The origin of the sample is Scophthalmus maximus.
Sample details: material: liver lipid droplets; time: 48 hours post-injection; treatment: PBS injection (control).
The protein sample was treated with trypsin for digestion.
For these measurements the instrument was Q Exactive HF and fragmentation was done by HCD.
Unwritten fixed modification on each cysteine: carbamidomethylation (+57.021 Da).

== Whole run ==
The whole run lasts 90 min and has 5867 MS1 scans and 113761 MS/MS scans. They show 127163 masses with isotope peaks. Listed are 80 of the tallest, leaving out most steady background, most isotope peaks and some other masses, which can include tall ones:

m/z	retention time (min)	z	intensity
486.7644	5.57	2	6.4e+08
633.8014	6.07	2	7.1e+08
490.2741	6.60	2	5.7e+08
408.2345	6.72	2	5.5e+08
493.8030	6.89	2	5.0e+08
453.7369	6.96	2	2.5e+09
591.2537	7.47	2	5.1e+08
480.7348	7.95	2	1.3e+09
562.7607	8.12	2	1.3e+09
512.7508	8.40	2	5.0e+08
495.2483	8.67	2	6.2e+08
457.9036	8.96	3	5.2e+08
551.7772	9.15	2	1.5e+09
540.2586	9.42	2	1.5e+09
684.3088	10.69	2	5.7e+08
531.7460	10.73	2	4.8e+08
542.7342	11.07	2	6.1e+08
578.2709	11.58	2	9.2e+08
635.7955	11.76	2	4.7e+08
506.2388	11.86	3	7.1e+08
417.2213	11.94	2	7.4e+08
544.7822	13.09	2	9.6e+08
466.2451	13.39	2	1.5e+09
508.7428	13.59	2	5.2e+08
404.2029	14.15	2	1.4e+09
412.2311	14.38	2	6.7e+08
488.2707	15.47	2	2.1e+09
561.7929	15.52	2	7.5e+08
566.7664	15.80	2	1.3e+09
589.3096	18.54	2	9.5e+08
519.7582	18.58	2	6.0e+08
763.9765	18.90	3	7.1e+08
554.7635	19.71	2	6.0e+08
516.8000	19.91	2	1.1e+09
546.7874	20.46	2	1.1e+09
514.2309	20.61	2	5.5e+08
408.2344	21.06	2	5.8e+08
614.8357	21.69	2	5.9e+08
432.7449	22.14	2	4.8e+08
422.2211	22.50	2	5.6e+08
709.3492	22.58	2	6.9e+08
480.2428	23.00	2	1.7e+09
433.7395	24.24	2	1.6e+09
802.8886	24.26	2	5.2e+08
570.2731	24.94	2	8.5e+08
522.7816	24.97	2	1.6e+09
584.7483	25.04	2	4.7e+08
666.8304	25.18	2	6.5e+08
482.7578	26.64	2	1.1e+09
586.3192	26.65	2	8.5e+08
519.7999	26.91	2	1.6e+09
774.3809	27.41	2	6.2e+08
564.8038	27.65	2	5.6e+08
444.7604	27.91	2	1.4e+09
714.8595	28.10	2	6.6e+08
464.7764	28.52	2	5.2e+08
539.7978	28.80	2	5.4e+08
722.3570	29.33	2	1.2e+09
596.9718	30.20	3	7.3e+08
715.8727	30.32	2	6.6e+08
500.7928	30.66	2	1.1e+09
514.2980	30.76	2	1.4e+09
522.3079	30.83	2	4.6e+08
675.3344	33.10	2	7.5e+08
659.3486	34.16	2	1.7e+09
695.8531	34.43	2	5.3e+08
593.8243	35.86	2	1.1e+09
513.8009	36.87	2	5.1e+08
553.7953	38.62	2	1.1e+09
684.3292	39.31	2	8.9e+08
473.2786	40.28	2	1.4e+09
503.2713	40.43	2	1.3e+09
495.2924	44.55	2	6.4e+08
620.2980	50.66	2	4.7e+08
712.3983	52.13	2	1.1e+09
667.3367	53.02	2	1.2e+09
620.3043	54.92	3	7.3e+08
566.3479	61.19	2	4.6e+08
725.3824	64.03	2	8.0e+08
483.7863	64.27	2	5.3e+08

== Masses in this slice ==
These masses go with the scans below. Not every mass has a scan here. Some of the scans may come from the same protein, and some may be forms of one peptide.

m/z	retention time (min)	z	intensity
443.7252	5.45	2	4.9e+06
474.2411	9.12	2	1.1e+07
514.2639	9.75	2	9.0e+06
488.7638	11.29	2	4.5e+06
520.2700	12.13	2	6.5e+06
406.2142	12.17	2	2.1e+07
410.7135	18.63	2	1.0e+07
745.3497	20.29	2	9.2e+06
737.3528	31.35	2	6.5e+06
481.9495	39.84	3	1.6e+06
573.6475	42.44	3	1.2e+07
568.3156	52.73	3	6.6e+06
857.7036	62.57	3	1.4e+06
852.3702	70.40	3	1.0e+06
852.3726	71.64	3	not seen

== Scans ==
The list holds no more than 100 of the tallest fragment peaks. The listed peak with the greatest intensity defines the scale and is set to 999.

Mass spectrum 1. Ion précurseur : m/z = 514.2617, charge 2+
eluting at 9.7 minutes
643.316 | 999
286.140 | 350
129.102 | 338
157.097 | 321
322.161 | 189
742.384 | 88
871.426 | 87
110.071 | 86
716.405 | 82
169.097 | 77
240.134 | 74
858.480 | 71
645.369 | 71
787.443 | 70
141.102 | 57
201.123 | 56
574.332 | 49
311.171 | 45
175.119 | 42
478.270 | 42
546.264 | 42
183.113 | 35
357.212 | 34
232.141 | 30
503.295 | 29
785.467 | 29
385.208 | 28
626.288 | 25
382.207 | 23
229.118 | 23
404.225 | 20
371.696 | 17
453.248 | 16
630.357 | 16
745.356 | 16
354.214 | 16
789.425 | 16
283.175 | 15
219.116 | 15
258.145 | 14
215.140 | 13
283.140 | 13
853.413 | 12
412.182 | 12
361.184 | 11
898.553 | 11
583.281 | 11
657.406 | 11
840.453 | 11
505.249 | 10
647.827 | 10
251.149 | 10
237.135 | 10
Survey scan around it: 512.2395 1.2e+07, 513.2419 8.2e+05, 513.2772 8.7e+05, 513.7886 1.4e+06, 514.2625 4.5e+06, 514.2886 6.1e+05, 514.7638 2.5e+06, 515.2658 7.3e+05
Sequences that fit:
1) GVEVPGQEGR - 99%
From: long-chain-fatty-acid--CoA ligase (F2P81_009300, A0A6A4SUB2)
Fragment matches: 643.316 y6, 286.140 b3, 129.102 a2, 157.097 b2, 322.161 y6 2+, 742.384 y7, 871.426 y8, 201.123 internal VE-CO, 175.119 y1, 546.264 y5, 357.212 a4, 232.141 y2, 385.208 b4, 626.288 y6-NH3, 382.207 internal VPGQ, 229.118 internal VE, 371.696 y7 2+, 258.145 a3, 283.140 internal PGQ, 853.413 b9, 412.182 internal PGQE, 361.184 y3

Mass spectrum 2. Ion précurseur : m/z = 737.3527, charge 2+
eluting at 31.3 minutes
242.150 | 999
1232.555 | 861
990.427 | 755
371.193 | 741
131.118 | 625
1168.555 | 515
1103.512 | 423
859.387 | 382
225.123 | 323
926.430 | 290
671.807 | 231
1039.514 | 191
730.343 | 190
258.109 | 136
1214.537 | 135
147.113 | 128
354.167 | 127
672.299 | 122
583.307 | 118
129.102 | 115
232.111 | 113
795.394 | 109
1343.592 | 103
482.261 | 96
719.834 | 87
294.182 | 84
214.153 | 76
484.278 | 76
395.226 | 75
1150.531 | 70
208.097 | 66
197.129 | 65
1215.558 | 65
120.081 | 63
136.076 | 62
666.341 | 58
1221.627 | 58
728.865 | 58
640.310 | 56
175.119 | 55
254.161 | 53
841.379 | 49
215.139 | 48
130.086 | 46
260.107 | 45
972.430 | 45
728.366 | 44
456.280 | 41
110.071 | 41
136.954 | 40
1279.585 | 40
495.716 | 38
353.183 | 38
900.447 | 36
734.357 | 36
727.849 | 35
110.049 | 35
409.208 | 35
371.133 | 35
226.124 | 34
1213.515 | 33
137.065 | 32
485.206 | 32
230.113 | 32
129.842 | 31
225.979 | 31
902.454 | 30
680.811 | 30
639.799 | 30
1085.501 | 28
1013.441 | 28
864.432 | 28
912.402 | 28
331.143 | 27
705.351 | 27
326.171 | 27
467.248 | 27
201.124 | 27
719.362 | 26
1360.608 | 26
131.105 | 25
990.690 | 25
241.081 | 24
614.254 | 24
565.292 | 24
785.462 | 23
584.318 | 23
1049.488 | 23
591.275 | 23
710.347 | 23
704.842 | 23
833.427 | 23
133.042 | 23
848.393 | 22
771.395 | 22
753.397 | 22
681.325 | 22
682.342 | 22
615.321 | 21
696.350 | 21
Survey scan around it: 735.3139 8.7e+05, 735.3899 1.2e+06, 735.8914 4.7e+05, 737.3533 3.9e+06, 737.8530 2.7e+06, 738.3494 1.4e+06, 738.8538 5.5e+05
Sequences that fit:
1) LQEIMEM(+15.99)TSTFK - 99%
From: long-chain-fatty-acid--CoA ligase (F2P81_009300, A0A6A4SUB2)
Fragment matches: 242.150 b2, 1232.555 y10, 990.427 y8, 371.193 b3, 1168.555 y10-CH4SO, 1103.512 y9, 859.387 y7, 225.123 b2-NH3, 926.430 y8-CH4SO, 671.807 y11-H2O 2+, 1039.514 y9-CH4SO, 730.343 y6, 258.109 internal QE, 1214.537 y10-H2O, 147.113 y1, 354.167 b3-NH3, 672.299 y11-NH3 2+, 583.307 y5, 129.102 y1-H2O, 795.394 y7-CH4SO, 1343.592 y11-NH3, 482.261 y4, 294.182 y2, 214.153 a2, 484.278 b4, 395.226 y3, 120.081 Imm-F, 841.379 y7-H2O, 130.086 y1-NH3, 456.280 a4, 495.716 y8 2+, 353.183 b3-H2O, 230.113 internal QE-CO, 680.811 y11 2+, 1085.501 y9-H2O, 705.351 parent-CH4SO 2+, 467.248 b4-NH3, 1360.608 y11, 615.321 b5

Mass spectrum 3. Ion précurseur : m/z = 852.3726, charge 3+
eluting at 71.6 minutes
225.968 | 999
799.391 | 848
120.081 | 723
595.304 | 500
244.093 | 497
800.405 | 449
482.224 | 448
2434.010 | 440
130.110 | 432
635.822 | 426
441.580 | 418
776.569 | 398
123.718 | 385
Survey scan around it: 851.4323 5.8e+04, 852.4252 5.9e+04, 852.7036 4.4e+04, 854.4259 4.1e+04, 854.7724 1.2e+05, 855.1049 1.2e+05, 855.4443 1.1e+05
Sequences that fit:
1) GDAYFNTGDLMAEDQQGFICFR - 60%
2) other - 40%
From: long-chain-fatty-acid--CoA ligase (F2P81_009300, A0A6A4SUB2), if the peptide is right
Fragment matches: 799.391 y6, 120.081 Imm-F, 595.304 y4, 244.093 b3, 482.224 y3

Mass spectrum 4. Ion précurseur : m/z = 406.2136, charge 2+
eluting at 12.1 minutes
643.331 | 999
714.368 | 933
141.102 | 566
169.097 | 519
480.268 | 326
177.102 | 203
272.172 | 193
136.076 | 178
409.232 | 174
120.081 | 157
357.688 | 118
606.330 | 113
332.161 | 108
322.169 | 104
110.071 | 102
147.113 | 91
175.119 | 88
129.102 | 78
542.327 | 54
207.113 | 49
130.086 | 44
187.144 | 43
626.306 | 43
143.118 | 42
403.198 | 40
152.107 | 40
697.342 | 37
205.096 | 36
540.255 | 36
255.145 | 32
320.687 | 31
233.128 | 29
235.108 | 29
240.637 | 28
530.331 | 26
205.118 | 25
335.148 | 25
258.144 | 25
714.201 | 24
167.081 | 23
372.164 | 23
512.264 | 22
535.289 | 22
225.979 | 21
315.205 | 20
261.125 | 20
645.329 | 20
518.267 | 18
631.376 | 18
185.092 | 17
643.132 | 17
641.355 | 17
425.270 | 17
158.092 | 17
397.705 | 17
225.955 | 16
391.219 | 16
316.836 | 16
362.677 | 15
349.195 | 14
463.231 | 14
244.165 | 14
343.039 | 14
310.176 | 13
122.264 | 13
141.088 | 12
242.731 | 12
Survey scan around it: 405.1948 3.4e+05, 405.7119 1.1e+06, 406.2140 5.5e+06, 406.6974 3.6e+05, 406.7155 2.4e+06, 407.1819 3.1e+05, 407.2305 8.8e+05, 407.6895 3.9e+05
Sequences that fit:
1) PAYAHPR - 99%
From: long-chain-fatty-acid--CoA ligase (F2P81_009300, A0A6A4SUB2)
Fragment matches: 643.331 y5, 714.368 y6, 141.102 a2, 169.097 b2, 480.268 y4, 272.172 y2, 136.076 Imm-Y, 409.232 y3, 357.688 y6 2+, 332.161 b3, 322.169 y5 2+, 110.071 Imm-H, 175.119 y1, 207.113 internal AY-CO, 626.306 y5-NH3, 403.198 b4, 697.342 y6-NH3, 540.255 b5, 255.145 y2-NH3, 235.108 internal AY, 240.637 y4 2+, 372.164 internal YAH, 512.264 a5, 158.092 y1-NH3, 397.705 parent-NH3 2+, 391.219 y3-H2O

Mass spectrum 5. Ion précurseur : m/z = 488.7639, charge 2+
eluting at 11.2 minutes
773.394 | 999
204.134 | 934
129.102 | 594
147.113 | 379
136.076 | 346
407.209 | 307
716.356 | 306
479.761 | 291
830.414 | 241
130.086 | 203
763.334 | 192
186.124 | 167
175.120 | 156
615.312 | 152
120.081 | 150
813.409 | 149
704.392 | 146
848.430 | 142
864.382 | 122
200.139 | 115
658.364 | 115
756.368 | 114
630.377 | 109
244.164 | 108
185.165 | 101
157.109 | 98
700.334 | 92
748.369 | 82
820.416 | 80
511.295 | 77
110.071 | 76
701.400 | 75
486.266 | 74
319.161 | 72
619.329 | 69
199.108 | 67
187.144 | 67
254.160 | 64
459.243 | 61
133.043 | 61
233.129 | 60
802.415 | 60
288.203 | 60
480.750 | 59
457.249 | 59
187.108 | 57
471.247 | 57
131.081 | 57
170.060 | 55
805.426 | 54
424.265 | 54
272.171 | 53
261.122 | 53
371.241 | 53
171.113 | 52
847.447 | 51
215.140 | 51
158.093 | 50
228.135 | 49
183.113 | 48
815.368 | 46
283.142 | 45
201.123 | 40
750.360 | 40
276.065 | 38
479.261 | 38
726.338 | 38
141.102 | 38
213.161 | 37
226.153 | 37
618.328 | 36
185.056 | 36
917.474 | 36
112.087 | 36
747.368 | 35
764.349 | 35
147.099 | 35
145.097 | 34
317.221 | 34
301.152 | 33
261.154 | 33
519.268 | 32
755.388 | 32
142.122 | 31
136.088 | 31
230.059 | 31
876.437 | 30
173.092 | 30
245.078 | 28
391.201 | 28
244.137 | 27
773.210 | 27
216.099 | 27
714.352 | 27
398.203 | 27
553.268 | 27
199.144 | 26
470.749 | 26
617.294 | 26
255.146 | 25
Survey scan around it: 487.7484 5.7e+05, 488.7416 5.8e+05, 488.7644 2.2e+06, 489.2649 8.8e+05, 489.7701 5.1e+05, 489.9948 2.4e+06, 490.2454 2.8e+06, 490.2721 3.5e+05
Sequences that fit:
1) RPGLSFDGK - 99%
From: long-chain-fatty-acid--CoA ligase (F2P81_009300, A0A6A4SUB2)
Fragment matches: 773.394 b7, 204.134 y2, 129.102 y1-H2O, 147.113 y1, 479.761 parent-H2O 2+, 830.414 b8, 130.086 y1-NH3, 186.124 y2-H2O, 120.081 Imm-F, 658.364 b6, 756.368 b7-NH3, 820.416 y8, 511.295 b5, 319.161 y3, 254.160 b2, 802.415 y8-H2O, 187.108 y2-NH3, 424.265 b4, 112.087 Imm-R-NH3, 301.152 y3-H2O, 755.388 b7-H2O, 553.268 y5, 617.294 internal PGLSFD

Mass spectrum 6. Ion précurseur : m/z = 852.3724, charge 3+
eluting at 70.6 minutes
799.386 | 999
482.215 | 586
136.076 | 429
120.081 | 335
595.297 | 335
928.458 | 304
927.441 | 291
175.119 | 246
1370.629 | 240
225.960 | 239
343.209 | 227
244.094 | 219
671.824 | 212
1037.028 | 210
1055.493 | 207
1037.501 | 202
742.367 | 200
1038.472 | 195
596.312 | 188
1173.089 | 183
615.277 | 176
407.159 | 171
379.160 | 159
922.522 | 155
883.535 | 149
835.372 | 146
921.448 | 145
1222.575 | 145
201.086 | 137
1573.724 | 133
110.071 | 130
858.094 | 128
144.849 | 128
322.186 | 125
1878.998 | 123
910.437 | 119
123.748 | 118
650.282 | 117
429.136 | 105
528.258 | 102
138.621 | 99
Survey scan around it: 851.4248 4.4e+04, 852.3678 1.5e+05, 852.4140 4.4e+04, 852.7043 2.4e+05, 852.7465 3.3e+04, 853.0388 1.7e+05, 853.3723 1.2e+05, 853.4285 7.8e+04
Sequences that fit:
1) GDAYFNTGDLMAEDQQGFICFR - 99%
From: long-chain-fatty-acid--CoA ligase (F2P81_009300, A0A6A4SUB2)
Fragment matches: 799.386 y6, 482.215 y3, 136.076 Imm-Y, 120.081 Imm-F, 595.297 y4, 927.441 y7, 175.119 y1, 1370.629 y11, 244.094 b3, 1055.493 y8, 742.367 y5, 1038.472 y8-NH3, 407.159 b4, 379.160 a4, 201.086 internal AE, 322.186 y2, 910.437 y7-NH3, 650.282 y10 2+, 528.258 y8 2+

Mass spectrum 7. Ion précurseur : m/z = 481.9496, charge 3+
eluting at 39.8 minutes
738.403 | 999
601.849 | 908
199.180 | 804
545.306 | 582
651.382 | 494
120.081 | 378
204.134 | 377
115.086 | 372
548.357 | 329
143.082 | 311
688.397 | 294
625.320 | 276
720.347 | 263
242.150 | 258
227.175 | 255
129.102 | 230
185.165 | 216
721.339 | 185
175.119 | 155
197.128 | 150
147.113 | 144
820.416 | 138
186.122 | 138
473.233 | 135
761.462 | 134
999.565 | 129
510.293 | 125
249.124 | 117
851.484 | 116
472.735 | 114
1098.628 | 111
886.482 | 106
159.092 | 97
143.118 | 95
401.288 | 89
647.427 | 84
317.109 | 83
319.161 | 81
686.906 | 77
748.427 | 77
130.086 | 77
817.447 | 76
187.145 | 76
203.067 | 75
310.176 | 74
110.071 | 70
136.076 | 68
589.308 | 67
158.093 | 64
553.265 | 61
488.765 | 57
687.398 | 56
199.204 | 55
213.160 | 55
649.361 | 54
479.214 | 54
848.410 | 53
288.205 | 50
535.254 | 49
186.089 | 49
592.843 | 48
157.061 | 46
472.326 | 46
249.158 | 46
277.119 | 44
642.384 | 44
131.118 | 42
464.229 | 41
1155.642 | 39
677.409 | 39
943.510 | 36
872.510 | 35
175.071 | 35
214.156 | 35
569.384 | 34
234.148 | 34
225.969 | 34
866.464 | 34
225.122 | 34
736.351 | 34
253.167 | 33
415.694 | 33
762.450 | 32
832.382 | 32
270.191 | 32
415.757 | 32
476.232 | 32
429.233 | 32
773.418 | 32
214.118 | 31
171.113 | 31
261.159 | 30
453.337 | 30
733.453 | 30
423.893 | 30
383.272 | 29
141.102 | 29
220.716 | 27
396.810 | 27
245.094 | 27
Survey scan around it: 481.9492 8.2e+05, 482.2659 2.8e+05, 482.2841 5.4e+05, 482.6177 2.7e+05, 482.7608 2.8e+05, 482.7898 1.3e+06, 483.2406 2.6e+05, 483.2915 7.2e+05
Relative to scan 5, this peptide measures about 467.31 Da heavier. The peaks in common include that scan's y1, y2, y3, y5 and y8.
Sequences that fit:
1) AAVILRPGLSFDGK - 99%
From: long-chain-fatty-acid--CoA ligase (F2P81_009300, A0A6A4SUB2)
Fragment matches: 601.849 y11 2+, 545.306 y10 2+, 651.382 y12 2+, 120.081 Imm-F, 204.134 y2, 115.086 a2, 143.082 b2, 242.150 b3, 129.102 y1-H2O, 147.113 y1, 820.416 y8, 186.122 y2-H2O, 761.462 b8-NH3, 319.161 y3, 686.906 y13 2+, 130.086 y1-NH3, 553.265 y5, 488.765 y9 2+, 649.361 b13 2+, 535.254 y5-H2O, 592.843 y11-H2O 2+, 214.156 a3

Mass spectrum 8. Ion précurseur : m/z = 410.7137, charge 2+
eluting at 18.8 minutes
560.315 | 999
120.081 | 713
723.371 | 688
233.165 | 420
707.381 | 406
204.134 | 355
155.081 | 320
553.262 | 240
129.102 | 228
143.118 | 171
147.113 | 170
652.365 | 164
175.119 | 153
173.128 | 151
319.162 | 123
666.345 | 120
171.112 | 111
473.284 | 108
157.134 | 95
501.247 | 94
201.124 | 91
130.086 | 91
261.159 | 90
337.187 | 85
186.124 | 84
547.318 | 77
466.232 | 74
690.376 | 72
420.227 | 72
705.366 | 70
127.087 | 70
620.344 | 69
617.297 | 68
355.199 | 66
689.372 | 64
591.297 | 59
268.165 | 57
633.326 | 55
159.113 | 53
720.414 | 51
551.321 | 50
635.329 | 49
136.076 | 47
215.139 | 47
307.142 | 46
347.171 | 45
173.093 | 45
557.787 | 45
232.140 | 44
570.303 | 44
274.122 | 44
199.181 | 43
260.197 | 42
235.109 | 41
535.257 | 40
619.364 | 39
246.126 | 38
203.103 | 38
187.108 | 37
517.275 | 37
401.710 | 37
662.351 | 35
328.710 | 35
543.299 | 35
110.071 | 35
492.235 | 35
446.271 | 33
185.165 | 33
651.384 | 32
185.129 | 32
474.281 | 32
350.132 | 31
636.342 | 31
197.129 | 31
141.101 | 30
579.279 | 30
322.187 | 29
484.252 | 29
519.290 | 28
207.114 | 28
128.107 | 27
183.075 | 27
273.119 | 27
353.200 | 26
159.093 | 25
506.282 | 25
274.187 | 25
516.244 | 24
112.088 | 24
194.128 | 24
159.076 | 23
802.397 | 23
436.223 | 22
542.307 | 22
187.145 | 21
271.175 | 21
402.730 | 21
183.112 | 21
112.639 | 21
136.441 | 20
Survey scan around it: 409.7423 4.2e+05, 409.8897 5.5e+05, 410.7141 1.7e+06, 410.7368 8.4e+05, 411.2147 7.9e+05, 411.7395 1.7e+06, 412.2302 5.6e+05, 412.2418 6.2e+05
Against scan 5, this peptide measures about 156.10 Da lighter. The peaks in common include that scan's y1, y2, y3 and y5. Shifted by that mass: that scan's b4 to 268.165 (b3 here), b5 to 355.199 (b4 here), b7 to 617.297 (b6 here).
Sequences that fit:
1) PGLSFDGK - 99%
From: long-chain-fatty-acid--CoA ligase (F2P81_009300, A0A6A4SUB2)
Fragment matches: 120.081 Imm-F, 723.371 y7, 204.134 y2, 155.081 b2, 553.262 y5, 129.102 y1-H2O, 147.113 y1, 319.162 y3, 666.345 y6, 130.086 y1-NH3, 337.187 b4-H2O, 186.124 y2-H2O, 466.232 y4, 705.366 y7-H2O, 127.087 a2, 617.297 b6, 355.199 b4, 268.165 b3, 535.257 y5-H2O, 187.108 y2-NH3, 401.710 parent-H2O 2+, 350.132 internal SFD, 484.252 b5-H2O

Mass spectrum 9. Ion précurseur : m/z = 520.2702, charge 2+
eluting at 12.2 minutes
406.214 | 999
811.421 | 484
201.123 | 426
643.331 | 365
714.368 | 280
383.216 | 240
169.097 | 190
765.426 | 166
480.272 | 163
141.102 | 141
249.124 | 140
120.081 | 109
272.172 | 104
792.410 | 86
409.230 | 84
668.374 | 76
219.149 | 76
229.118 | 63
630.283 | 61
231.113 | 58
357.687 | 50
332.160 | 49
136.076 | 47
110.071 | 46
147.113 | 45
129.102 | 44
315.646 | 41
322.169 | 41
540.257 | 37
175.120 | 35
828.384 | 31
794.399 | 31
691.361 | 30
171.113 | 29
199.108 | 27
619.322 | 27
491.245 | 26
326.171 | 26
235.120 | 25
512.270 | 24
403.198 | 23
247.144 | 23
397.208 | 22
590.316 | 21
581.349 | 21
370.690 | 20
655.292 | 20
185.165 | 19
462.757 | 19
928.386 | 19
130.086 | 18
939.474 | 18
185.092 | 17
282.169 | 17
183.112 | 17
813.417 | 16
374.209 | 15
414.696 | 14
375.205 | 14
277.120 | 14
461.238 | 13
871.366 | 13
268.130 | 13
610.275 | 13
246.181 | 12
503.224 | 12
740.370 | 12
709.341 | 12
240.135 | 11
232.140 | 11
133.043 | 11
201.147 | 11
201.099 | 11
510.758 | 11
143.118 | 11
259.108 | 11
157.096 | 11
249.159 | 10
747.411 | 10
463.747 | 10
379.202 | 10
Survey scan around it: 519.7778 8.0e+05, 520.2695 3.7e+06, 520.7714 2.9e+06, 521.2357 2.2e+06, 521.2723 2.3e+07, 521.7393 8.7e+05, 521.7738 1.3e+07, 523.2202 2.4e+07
Relative to scan 4, this peptide measures about 228.11 Da heavier. The peaks in common include scan 4's y1, y2, y3, y4, y5, y5 2+, y6 and y6 2+. Moved by the same mass: that scan's b2 to 397.208 (b4 here).
Sequences that fit:
1) DLPAYAHPR - 99%
From: long-chain-fatty-acid--CoA ligase (F2P81_009300, A0A6A4SUB2)
Fragment matches: 406.214 y7 2+, 811.421 y7, 201.123 a2, 643.331 y5, 714.368 y6, 169.097 internal PA, 480.272 y4, 141.102 internal PA-CO, 272.172 y2, 409.230 y3, 229.118 b2, 357.687 y6 2+, 332.160 internal PAY, 136.076 Imm-Y, 110.071 Imm-H, 322.169 y5 2+, 540.257 internal PAYAH, 175.120 y1, 794.399 y7-NH3, 326.171 b3, 235.120 internal HP, 403.198 internal PAYA, 397.208 b4, 462.757 y8 2+, 379.202 b4-H2O

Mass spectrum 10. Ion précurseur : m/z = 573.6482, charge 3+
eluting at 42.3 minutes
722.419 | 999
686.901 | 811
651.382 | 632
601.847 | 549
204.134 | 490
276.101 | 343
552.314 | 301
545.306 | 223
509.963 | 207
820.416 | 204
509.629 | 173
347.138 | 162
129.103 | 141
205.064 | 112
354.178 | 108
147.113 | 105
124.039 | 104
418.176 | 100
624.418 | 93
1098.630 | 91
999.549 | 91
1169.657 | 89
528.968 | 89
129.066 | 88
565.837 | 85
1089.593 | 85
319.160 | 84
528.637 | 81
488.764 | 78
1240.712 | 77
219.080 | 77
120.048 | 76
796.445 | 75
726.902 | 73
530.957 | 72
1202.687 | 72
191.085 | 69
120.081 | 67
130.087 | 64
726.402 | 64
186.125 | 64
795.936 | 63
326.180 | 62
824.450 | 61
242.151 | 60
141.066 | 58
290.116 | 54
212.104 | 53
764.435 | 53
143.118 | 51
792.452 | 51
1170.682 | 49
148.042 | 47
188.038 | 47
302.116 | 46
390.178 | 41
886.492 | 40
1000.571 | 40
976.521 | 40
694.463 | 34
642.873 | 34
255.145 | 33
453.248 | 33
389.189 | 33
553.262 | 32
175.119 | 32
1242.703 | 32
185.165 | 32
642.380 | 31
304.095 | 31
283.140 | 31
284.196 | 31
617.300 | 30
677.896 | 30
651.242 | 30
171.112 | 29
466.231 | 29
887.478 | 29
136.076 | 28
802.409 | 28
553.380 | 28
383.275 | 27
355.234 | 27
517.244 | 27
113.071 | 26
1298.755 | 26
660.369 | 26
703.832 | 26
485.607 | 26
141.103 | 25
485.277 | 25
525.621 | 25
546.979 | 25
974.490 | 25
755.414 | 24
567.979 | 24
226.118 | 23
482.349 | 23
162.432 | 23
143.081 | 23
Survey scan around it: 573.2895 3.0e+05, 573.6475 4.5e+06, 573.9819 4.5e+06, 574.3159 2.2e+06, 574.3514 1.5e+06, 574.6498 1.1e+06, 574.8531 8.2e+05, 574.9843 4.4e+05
Compared with scan 7, this peptide measures about 275.10 Da heavier. Recurring here: that scan's y3, y5, y8, y9 2+, y10 2+, y11 2+, y12 2+ and y13 2+. Shifted by that mass: that scan's b2 to 418.176 (b5 here), b3 to 517.244 (b6 here).
Sequences that fit:
1) AGM(+15.99)AAVILRPGLSFDGK - 99%
From: long-chain-fatty-acid--CoA ligase (F2P81_009300, A0A6A4SUB2)
Fragment matches: 722.419 y14 2+, 686.901 y13 2+, 651.382 y12 2+, 601.847 y11 2+, 204.134 y2, 276.101 b3, 552.314 parent-CH4SO 3+, 545.306 y10 2+, 820.416 y8, 347.138 b4, 129.103 y1-H2O, 205.064 internal GM(+15.99), 354.178 b5-CH4SO, 147.113 y1, 418.176 b5, 129.066 b2, 319.160 y3, 488.764 y9 2+, 219.080 internal M(+15.99)A, 530.957 y15 3+, 1202.687 y11, 191.085 internal M(+15.99)A-CO, 120.081 Imm-F, 130.087 y1-NH3, 186.125 y2-H2O, 795.936 y15 2+, 824.450 y16 2+, 242.151 internal AAV, 290.116 internal M(+15.99)AA, 212.104 b3-CH4SO, 143.118 internal AV-CO, 792.452 y16-CH4SO 2+, 390.178 a5, 976.521 y9, 642.873 y12-NH3 2+, 453.248 b6-CH4SO, 553.262 y5, 642.380 y12-H2O 2+, 283.140 b4-CH4SO, 284.196 internal AVI, 677.896 y13-H2O 2+, 171.112 internal AV, 466.231 y4, 802.409 y8-H2O, 383.275 internal ILR, 355.234 internal AAVI, 517.244 b6, 143.081 internal AA

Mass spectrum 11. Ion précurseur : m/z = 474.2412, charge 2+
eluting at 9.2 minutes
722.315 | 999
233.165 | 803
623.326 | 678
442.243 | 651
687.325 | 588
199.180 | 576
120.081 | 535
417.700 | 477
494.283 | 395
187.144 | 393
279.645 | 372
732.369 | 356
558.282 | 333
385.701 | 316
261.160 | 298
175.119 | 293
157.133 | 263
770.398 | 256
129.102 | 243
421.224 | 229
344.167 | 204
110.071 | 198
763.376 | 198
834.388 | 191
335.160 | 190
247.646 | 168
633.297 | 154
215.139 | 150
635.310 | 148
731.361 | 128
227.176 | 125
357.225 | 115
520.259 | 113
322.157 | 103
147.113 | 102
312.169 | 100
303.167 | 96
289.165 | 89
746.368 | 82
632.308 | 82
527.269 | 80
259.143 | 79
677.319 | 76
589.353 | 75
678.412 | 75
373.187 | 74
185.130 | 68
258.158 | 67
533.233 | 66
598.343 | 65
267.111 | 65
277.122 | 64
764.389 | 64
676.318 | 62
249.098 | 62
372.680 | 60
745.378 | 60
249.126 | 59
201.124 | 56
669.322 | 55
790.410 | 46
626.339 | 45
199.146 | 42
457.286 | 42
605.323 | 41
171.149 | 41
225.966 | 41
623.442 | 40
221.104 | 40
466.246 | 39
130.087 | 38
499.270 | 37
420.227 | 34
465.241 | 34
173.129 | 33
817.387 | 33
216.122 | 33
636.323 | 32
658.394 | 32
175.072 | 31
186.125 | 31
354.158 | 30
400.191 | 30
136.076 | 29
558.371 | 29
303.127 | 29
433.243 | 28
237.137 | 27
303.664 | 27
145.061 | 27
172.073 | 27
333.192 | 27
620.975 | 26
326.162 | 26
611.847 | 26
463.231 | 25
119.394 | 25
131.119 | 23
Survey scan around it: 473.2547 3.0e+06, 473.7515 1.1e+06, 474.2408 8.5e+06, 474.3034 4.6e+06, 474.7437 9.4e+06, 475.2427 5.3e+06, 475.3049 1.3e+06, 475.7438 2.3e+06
Sequences that fit:
1) LFEHVM(+15.99)R - 99%
From: long-chain-fatty-acid--CoA ligase (F2P81_009300, A0A6A4SUB2)
Fragment matches: 233.165 a2, 623.326 y5-CH4SO, 442.243 parent-CH4SO 2+, 687.325 y5, 120.081 Imm-F, 417.700 y6 2+, 494.283 y4-CH4SO, 279.645 y4 2+, 558.282 y4, 385.701 y6-CH4SO 2+, 261.160 b2, 175.119 y1, 770.398 y6-CH4SO, 421.224 y3, 344.167 y5 2+, 110.071 Imm-H, 834.388 y6, 335.160 y5-H2O 2+, 247.646 y4-CH4SO 2+, 357.225 y3-CH4SO, 322.157 y2, 312.169 y5-CH4SO 2+, 258.158 y2-CH4SO, 465.241 parent-H2O 2+

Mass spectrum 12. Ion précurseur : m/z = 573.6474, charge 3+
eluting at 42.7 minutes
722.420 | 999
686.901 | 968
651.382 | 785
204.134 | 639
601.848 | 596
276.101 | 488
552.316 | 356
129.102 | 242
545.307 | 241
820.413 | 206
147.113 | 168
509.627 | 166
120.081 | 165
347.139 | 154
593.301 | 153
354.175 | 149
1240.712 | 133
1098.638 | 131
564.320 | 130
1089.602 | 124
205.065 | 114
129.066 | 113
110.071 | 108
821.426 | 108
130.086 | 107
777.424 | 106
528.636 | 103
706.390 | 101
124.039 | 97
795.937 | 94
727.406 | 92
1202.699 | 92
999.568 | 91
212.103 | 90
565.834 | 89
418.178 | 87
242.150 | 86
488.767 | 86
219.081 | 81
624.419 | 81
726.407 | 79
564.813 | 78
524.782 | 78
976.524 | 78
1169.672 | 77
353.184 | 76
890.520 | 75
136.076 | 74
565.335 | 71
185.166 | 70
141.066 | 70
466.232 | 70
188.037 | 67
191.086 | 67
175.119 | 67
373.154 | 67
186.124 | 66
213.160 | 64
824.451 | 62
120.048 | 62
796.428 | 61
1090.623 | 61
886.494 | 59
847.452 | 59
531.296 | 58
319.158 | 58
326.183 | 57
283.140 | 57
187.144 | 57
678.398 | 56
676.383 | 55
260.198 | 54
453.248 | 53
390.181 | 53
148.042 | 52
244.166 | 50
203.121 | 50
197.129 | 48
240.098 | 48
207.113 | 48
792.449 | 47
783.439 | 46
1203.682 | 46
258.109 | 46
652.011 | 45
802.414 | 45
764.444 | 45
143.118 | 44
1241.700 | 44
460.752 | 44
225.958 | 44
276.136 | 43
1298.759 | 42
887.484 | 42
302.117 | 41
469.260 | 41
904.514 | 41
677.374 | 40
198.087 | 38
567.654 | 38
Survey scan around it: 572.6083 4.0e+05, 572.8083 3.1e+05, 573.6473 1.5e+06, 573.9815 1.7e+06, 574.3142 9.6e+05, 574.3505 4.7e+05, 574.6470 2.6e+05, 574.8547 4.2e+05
The same precursor as scan 10 and at about the same time. Shared peaks include that scan's y10 2+, y11, y11 2+, y12 2+, y13 2+, y14 2+, y15 2+ and y16 2+.
Sequences that fit:
1) AGM(+15.99)AAVILRPGLSFDGK - 99%
From: long-chain-fatty-acid--CoA ligase (F2P81_009300, A0A6A4SUB2)
Fragment matches: 722.420 y14 2+, 686.901 y13 2+, 651.382 y12 2+, 204.134 y2, 601.848 y11 2+, 276.101 b3, 552.316 parent-CH4SO 3+, 129.102 y1-H2O, 545.307 y10 2+, 820.413 y8, 147.113 y1, 120.081 Imm-F, 347.139 b4, 354.175 b5-CH4SO, 1089.602 y10, 205.065 internal GM(+15.99), 129.066 b2, 130.086 y1-NH3, 795.937 y15 2+, 1202.699 y11, 212.103 b3-CH4SO, 418.178 b5, 242.150 internal AAV, 488.767 y9 2+, 219.081 internal M(+15.99)A, 976.524 y9, 353.184 y7-H2O 2+, 185.166 internal VI-CO, 466.232 y4, 191.086 internal M(+15.99)A-CO, 186.124 y2-H2O, 213.160 internal VI, 824.451 y16 2+, 319.158 y3, 283.140 b4-CH4SO, 453.248 b6-CH4SO, 390.181 a5, 792.449 y16-CH4SO 2+, 802.414 y8-H2O

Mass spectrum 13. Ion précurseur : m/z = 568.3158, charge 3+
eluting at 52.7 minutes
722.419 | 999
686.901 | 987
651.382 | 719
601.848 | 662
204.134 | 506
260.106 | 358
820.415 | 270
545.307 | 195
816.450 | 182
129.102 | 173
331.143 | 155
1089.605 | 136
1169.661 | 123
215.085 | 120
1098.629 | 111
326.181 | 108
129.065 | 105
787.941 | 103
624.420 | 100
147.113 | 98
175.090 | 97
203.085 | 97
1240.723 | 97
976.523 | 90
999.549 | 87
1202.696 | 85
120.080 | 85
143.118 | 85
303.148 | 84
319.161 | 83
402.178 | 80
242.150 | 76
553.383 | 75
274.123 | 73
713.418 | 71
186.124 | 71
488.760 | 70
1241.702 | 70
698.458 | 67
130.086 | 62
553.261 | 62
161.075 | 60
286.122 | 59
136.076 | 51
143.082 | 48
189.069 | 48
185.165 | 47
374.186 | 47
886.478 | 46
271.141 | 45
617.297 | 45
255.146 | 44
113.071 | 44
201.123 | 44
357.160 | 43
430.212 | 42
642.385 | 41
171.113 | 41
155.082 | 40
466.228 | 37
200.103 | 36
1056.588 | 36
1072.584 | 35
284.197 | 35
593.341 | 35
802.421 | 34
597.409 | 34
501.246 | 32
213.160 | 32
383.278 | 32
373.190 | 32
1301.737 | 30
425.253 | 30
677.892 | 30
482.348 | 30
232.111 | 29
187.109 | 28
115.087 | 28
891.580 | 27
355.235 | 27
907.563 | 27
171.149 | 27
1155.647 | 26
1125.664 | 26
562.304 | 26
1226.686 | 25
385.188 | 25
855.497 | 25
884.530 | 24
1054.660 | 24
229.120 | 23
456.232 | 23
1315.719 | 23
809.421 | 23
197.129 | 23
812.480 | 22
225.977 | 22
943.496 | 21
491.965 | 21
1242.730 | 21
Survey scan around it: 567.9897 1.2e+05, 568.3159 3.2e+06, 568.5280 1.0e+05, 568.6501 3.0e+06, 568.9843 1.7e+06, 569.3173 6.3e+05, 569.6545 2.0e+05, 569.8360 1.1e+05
Relative to scan 12, this peptide measures about 15.99 Da lighter. Recurring here: that scan's y9 2+, y10, y10 2+, y11, y11 2+, y12 2+, y13 2+ and y14 2+. Shifted by that mass, divided by the ion's charge: scan 12's b3 to 260.106, b4 to 331.143, b5 to 402.178, y15 2+ to 787.941, y16 2+ to 816.450.
Sequences that fit:
1) AGMAAVILRPGLSFDGK - 99%
From: long-chain-fatty-acid--CoA ligase (F2P81_009300, A0A6A4SUB2)
Fragment matches: 722.419 y14 2+, 686.901 y13 2+, 651.382 y12 2+, 601.848 y11 2+, 204.134 y2, 260.106 b3, 820.415 y8, 545.307 y10 2+, 816.450 y16 2+, 129.102 y1-H2O, 331.143 b4, 1089.605 y10, 129.065 b2, 787.941 y15 2+, 147.113 y1, 175.090 internal MA-CO, 203.085 internal MA, 976.523 y9, 1202.696 y11, 120.080 Imm-F, 143.118 internal AV-CO, 303.148 a4, 319.161 y3, 402.178 b5, 242.150 internal AAV, 274.123 internal MAA, 713.418 y14-H2O 2+, 186.124 y2-H2O, 488.760 y9 2+, 130.086 y1-NH3, 553.261 y5, 161.075 internal GM-CO, 143.082 internal AA, 189.069 internal GM, 185.165 internal VI-CO, 374.186 a5, 617.297 internal PGLSFD, 201.123 internal LS, 171.113 internal AV, 155.082 internal PG, 466.228 y4, 1072.584 y10-NH3, 284.197 internal AVI, 501.246 b6, 213.160 internal VI, 383.278 internal ILR, 373.190 internal MAAV, 677.892 y13-H2O 2+, 482.348 internal VILR, 232.111 a3, 187.109 y2-NH3, 115.087 internal AA-CO, 355.235 internal AAVI

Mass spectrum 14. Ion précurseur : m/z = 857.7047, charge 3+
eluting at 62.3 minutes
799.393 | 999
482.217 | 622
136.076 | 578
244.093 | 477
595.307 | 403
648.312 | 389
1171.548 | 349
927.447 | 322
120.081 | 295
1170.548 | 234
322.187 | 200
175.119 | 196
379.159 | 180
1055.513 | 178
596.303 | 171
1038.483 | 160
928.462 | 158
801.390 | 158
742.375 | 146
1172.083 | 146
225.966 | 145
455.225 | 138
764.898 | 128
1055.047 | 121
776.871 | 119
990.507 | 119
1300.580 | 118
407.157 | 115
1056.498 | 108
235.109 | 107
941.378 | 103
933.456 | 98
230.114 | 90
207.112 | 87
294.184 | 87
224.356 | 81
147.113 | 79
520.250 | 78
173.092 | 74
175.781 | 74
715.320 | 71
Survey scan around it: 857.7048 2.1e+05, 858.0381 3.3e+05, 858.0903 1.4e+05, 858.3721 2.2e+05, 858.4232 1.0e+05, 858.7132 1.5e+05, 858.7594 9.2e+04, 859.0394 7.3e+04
Against scan 6, this peptide measures about 16.00 Da heavier. Recurring here: that scan's y1, y2, y3, y4, y5, y6, y7 and y8.
Sequences that fit:
1) GDAYFNTGDLM(+15.99)AEDQQGFICFR - 99%
From: long-chain-fatty-acid--CoA ligase (F2P81_009300, A0A6A4SUB2)
Fragment matches: 799.393 y6, 482.217 y3, 136.076 Imm-Y, 244.093 b3, 595.307 y4, 927.447 y7, 120.081 Imm-F, 1170.548 y9, 322.187 y2, 175.119 y1, 379.159 a4, 1055.513 y8, 1038.483 y8-NH3, 742.375 y5, 407.157 b4, 235.109 internal AY, 941.378 b9, 207.112 internal AY-CO

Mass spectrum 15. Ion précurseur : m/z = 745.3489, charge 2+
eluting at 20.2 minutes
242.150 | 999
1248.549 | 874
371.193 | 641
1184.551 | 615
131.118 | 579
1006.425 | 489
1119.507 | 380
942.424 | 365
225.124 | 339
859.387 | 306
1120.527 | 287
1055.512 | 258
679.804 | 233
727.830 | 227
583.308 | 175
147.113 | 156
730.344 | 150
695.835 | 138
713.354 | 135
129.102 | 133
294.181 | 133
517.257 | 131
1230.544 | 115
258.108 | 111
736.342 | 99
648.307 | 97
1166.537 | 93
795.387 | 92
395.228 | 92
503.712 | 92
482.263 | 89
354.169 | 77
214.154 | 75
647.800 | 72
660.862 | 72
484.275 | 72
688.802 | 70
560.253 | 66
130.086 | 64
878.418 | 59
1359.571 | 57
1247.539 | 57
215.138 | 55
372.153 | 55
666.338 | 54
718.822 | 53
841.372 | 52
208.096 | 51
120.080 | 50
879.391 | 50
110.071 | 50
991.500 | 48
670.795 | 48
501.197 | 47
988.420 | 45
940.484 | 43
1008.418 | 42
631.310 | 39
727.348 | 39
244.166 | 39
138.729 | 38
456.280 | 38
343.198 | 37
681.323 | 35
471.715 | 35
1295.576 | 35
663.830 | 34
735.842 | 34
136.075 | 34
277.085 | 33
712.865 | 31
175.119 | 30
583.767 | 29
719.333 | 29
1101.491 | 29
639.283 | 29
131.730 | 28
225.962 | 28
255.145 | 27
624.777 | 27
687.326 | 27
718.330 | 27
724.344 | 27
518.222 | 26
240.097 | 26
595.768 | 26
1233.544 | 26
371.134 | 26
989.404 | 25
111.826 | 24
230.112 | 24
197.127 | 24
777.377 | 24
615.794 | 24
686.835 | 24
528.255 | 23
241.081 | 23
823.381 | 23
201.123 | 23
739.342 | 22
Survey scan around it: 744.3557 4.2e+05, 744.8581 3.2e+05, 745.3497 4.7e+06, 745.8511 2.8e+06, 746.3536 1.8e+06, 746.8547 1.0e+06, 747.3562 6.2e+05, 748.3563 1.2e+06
Against scan 2, this peptide measures about 15.99 Da heavier. Shared peaks include scan 2's b4, y1, y2, y3, y4, y5, y6 and y7. Moved by the same mass, divided by the ion's charge: that scan's b5 to 631.310, y8 to 1006.425, y8 2+ to 503.712, y9 to 1119.507, y10 to 1248.549.
Sequences that fit:
1) LQEIM(+15.99)EM(+15.99)TSTFK - 99%
From: long-chain-fatty-acid--CoA ligase (F2P81_009300, A0A6A4SUB2)
Fragment matches: 242.150 b2, 1248.549 y10, 371.193 b3, 1184.551 y10-CH4SO, 1006.425 y8, 1119.507 y9, 942.424 y8-CH4SO, 225.124 b2-NH3, 859.387 y7, 1055.512 y9-CH4SO, 679.804 y11-H2O 2+, 583.308 y5, 147.113 y1, 730.344 y6, 713.354 parent-CH4SO 2+, 129.102 y1-H2O, 294.181 y2, 1230.544 y10-H2O, 258.108 internal QE, 736.342 parent-H2O 2+, 795.387 y7-CH4SO, 395.228 y3, 503.712 y8 2+, 482.263 y4, 354.169 b3-NH3, 214.154 a2, 484.275 b4, 688.802 y11 2+, 560.253 y9 2+, 130.086 y1-NH3, 1359.571 y11-NH3, 841.372 y7-H2O, 120.080 Imm-F, 988.420 y8-H2O, 631.310 b5, 456.280 a4, 343.198 a3, 471.715 y8-CH4SO 2+, 277.085 internal M(+15.99)E, 1101.491 y9-H2O, 624.777 y10 2+, 240.097 internal QE-H2O, 989.404 y8-NH3, 230.112 internal QE-CO, 528.255 y9-CH4SO 2+

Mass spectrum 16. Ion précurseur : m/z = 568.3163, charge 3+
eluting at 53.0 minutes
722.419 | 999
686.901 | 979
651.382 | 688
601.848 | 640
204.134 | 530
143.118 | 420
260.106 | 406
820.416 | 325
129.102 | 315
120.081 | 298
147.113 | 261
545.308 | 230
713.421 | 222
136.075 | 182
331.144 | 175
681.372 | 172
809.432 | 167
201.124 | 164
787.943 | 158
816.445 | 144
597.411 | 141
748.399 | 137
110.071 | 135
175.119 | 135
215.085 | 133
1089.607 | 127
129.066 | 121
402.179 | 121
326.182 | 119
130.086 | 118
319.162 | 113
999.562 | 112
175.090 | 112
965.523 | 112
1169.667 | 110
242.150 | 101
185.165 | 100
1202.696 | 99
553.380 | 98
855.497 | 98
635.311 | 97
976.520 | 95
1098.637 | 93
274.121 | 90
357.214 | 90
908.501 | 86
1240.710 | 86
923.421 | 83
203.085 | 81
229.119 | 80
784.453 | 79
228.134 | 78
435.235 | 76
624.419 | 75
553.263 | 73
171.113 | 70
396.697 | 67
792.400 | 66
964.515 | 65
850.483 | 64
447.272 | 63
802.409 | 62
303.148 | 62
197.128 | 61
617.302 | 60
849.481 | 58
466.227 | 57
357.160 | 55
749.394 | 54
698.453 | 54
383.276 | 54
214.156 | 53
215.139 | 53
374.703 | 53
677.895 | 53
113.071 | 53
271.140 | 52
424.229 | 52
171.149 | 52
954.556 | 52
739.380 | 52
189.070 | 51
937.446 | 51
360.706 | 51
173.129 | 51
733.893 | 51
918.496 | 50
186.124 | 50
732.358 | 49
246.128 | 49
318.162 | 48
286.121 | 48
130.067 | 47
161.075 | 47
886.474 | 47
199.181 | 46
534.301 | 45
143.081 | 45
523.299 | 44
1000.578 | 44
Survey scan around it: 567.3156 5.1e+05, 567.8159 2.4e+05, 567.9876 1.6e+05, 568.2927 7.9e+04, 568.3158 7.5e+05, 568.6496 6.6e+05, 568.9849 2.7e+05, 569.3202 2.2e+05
The same precursor as scan 13 and at about the same time. The peaks in common include scan 13's y10 2+, y11, y11 2+, y12 2+, y13 2+, y14 2+, y15 2+ and y16 2+.
Sequences that fit:
1) AGMAAVILRPGLSFDGK - 99%
From: long-chain-fatty-acid--CoA ligase (F2P81_009300, A0A6A4SUB2)
Fragment matches: 722.419 y14 2+, 686.901 y13 2+, 651.382 y12 2+, 601.848 y11 2+, 204.134 y2, 143.118 internal AV-CO, 260.106 b3, 820.416 y8, 129.102 y1-H2O, 120.081 Imm-F, 147.113 y1, 545.308 y10 2+, 713.421 y14-H2O 2+, 331.144 b4, 201.124 internal LS, 787.943 y15 2+, 816.445 y16 2+, 1089.607 y10, 129.066 b2, 402.179 b5, 130.086 y1-NH3, 319.162 y3, 175.090 internal MA-CO, 242.150 internal AAV, 1202.696 y11, 976.520 y9, 274.121 internal MAA, 203.085 internal MA, 553.263 y5, 171.113 internal AV, 802.409 y8-H2O, 303.148 a4, 466.227 y4, 383.276 internal ILR, 677.895 y13-H2O 2+, 189.070 internal GM, 173.129 internal LS-CO, 186.124 y2-H2O, 161.075 internal GM-CO, 143.081 internal AA

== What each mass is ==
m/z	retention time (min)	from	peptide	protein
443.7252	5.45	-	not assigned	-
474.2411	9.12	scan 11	LFEHVM(+15.99)R	long-chain-fatty-acid--CoA ligase (A0A6A4SUB2)
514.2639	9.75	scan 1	GVEVPGQEGR	long-chain-fatty-acid--CoA ligase (A0A6A4SUB2)
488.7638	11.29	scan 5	RPGLSFDGK	long-chain-fatty-acid--CoA ligase (A0A6A4SUB2)
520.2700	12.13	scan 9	DLPAYAHPR	long-chain-fatty-acid--CoA ligase (A0A6A4SUB2)
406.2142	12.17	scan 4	PAYAHPR	long-chain-fatty-acid--CoA ligase (A0A6A4SUB2)
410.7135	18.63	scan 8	PGLSFDGK	long-chain-fatty-acid--CoA ligase (A0A6A4SUB2)
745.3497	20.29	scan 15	LQEIM(+15.99)EM(+15.99)TSTFK	long-chain-fatty-acid--CoA ligase (A0A6A4SUB2)
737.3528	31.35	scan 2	LQEIMEM(+15.99)TSTFK	long-chain-fatty-acid--CoA ligase (A0A6A4SUB2)
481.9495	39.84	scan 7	AAVILRPGLSFDGK	long-chain-fatty-acid--CoA ligase (A0A6A4SUB2)
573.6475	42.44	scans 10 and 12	AGM(+15.99)AAVILRPGLSFDGK	long-chain-fatty-acid--CoA ligase (A0A6A4SUB2)
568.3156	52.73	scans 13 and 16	AGMAAVILRPGLSFDGK	long-chain-fatty-acid--CoA ligase (A0A6A4SUB2)
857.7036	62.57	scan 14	GDAYFNTGDLM(+15.99)AEDQQGFICFR	long-chain-fatty-acid--CoA ligase (A0A6A4SUB2)
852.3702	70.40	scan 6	GDAYFNTGDLMAEDQQGFICFR	long-chain-fatty-acid--CoA ligase (A0A6A4SUB2)
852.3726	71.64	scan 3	GDAYFNTGDLMAEDQQGFICFR (uncertain)	long-chain-fatty-acid--CoA ligase (A0A6A4SUB2), if the peptide is right

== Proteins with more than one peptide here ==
- Scans 1, 2, 4, 5, 6, 7, 8, 9, 10, 11, 12, 13, 14, 15 and 16: 10 peptides of long-chain-fatty-acid--CoA ligase (F2P81_009300, A0A6A4SUB2). These scans cover residues 692-713, 749-775, 777-792 and 796-807 of its 855 residues. Scan 3 may belong here too.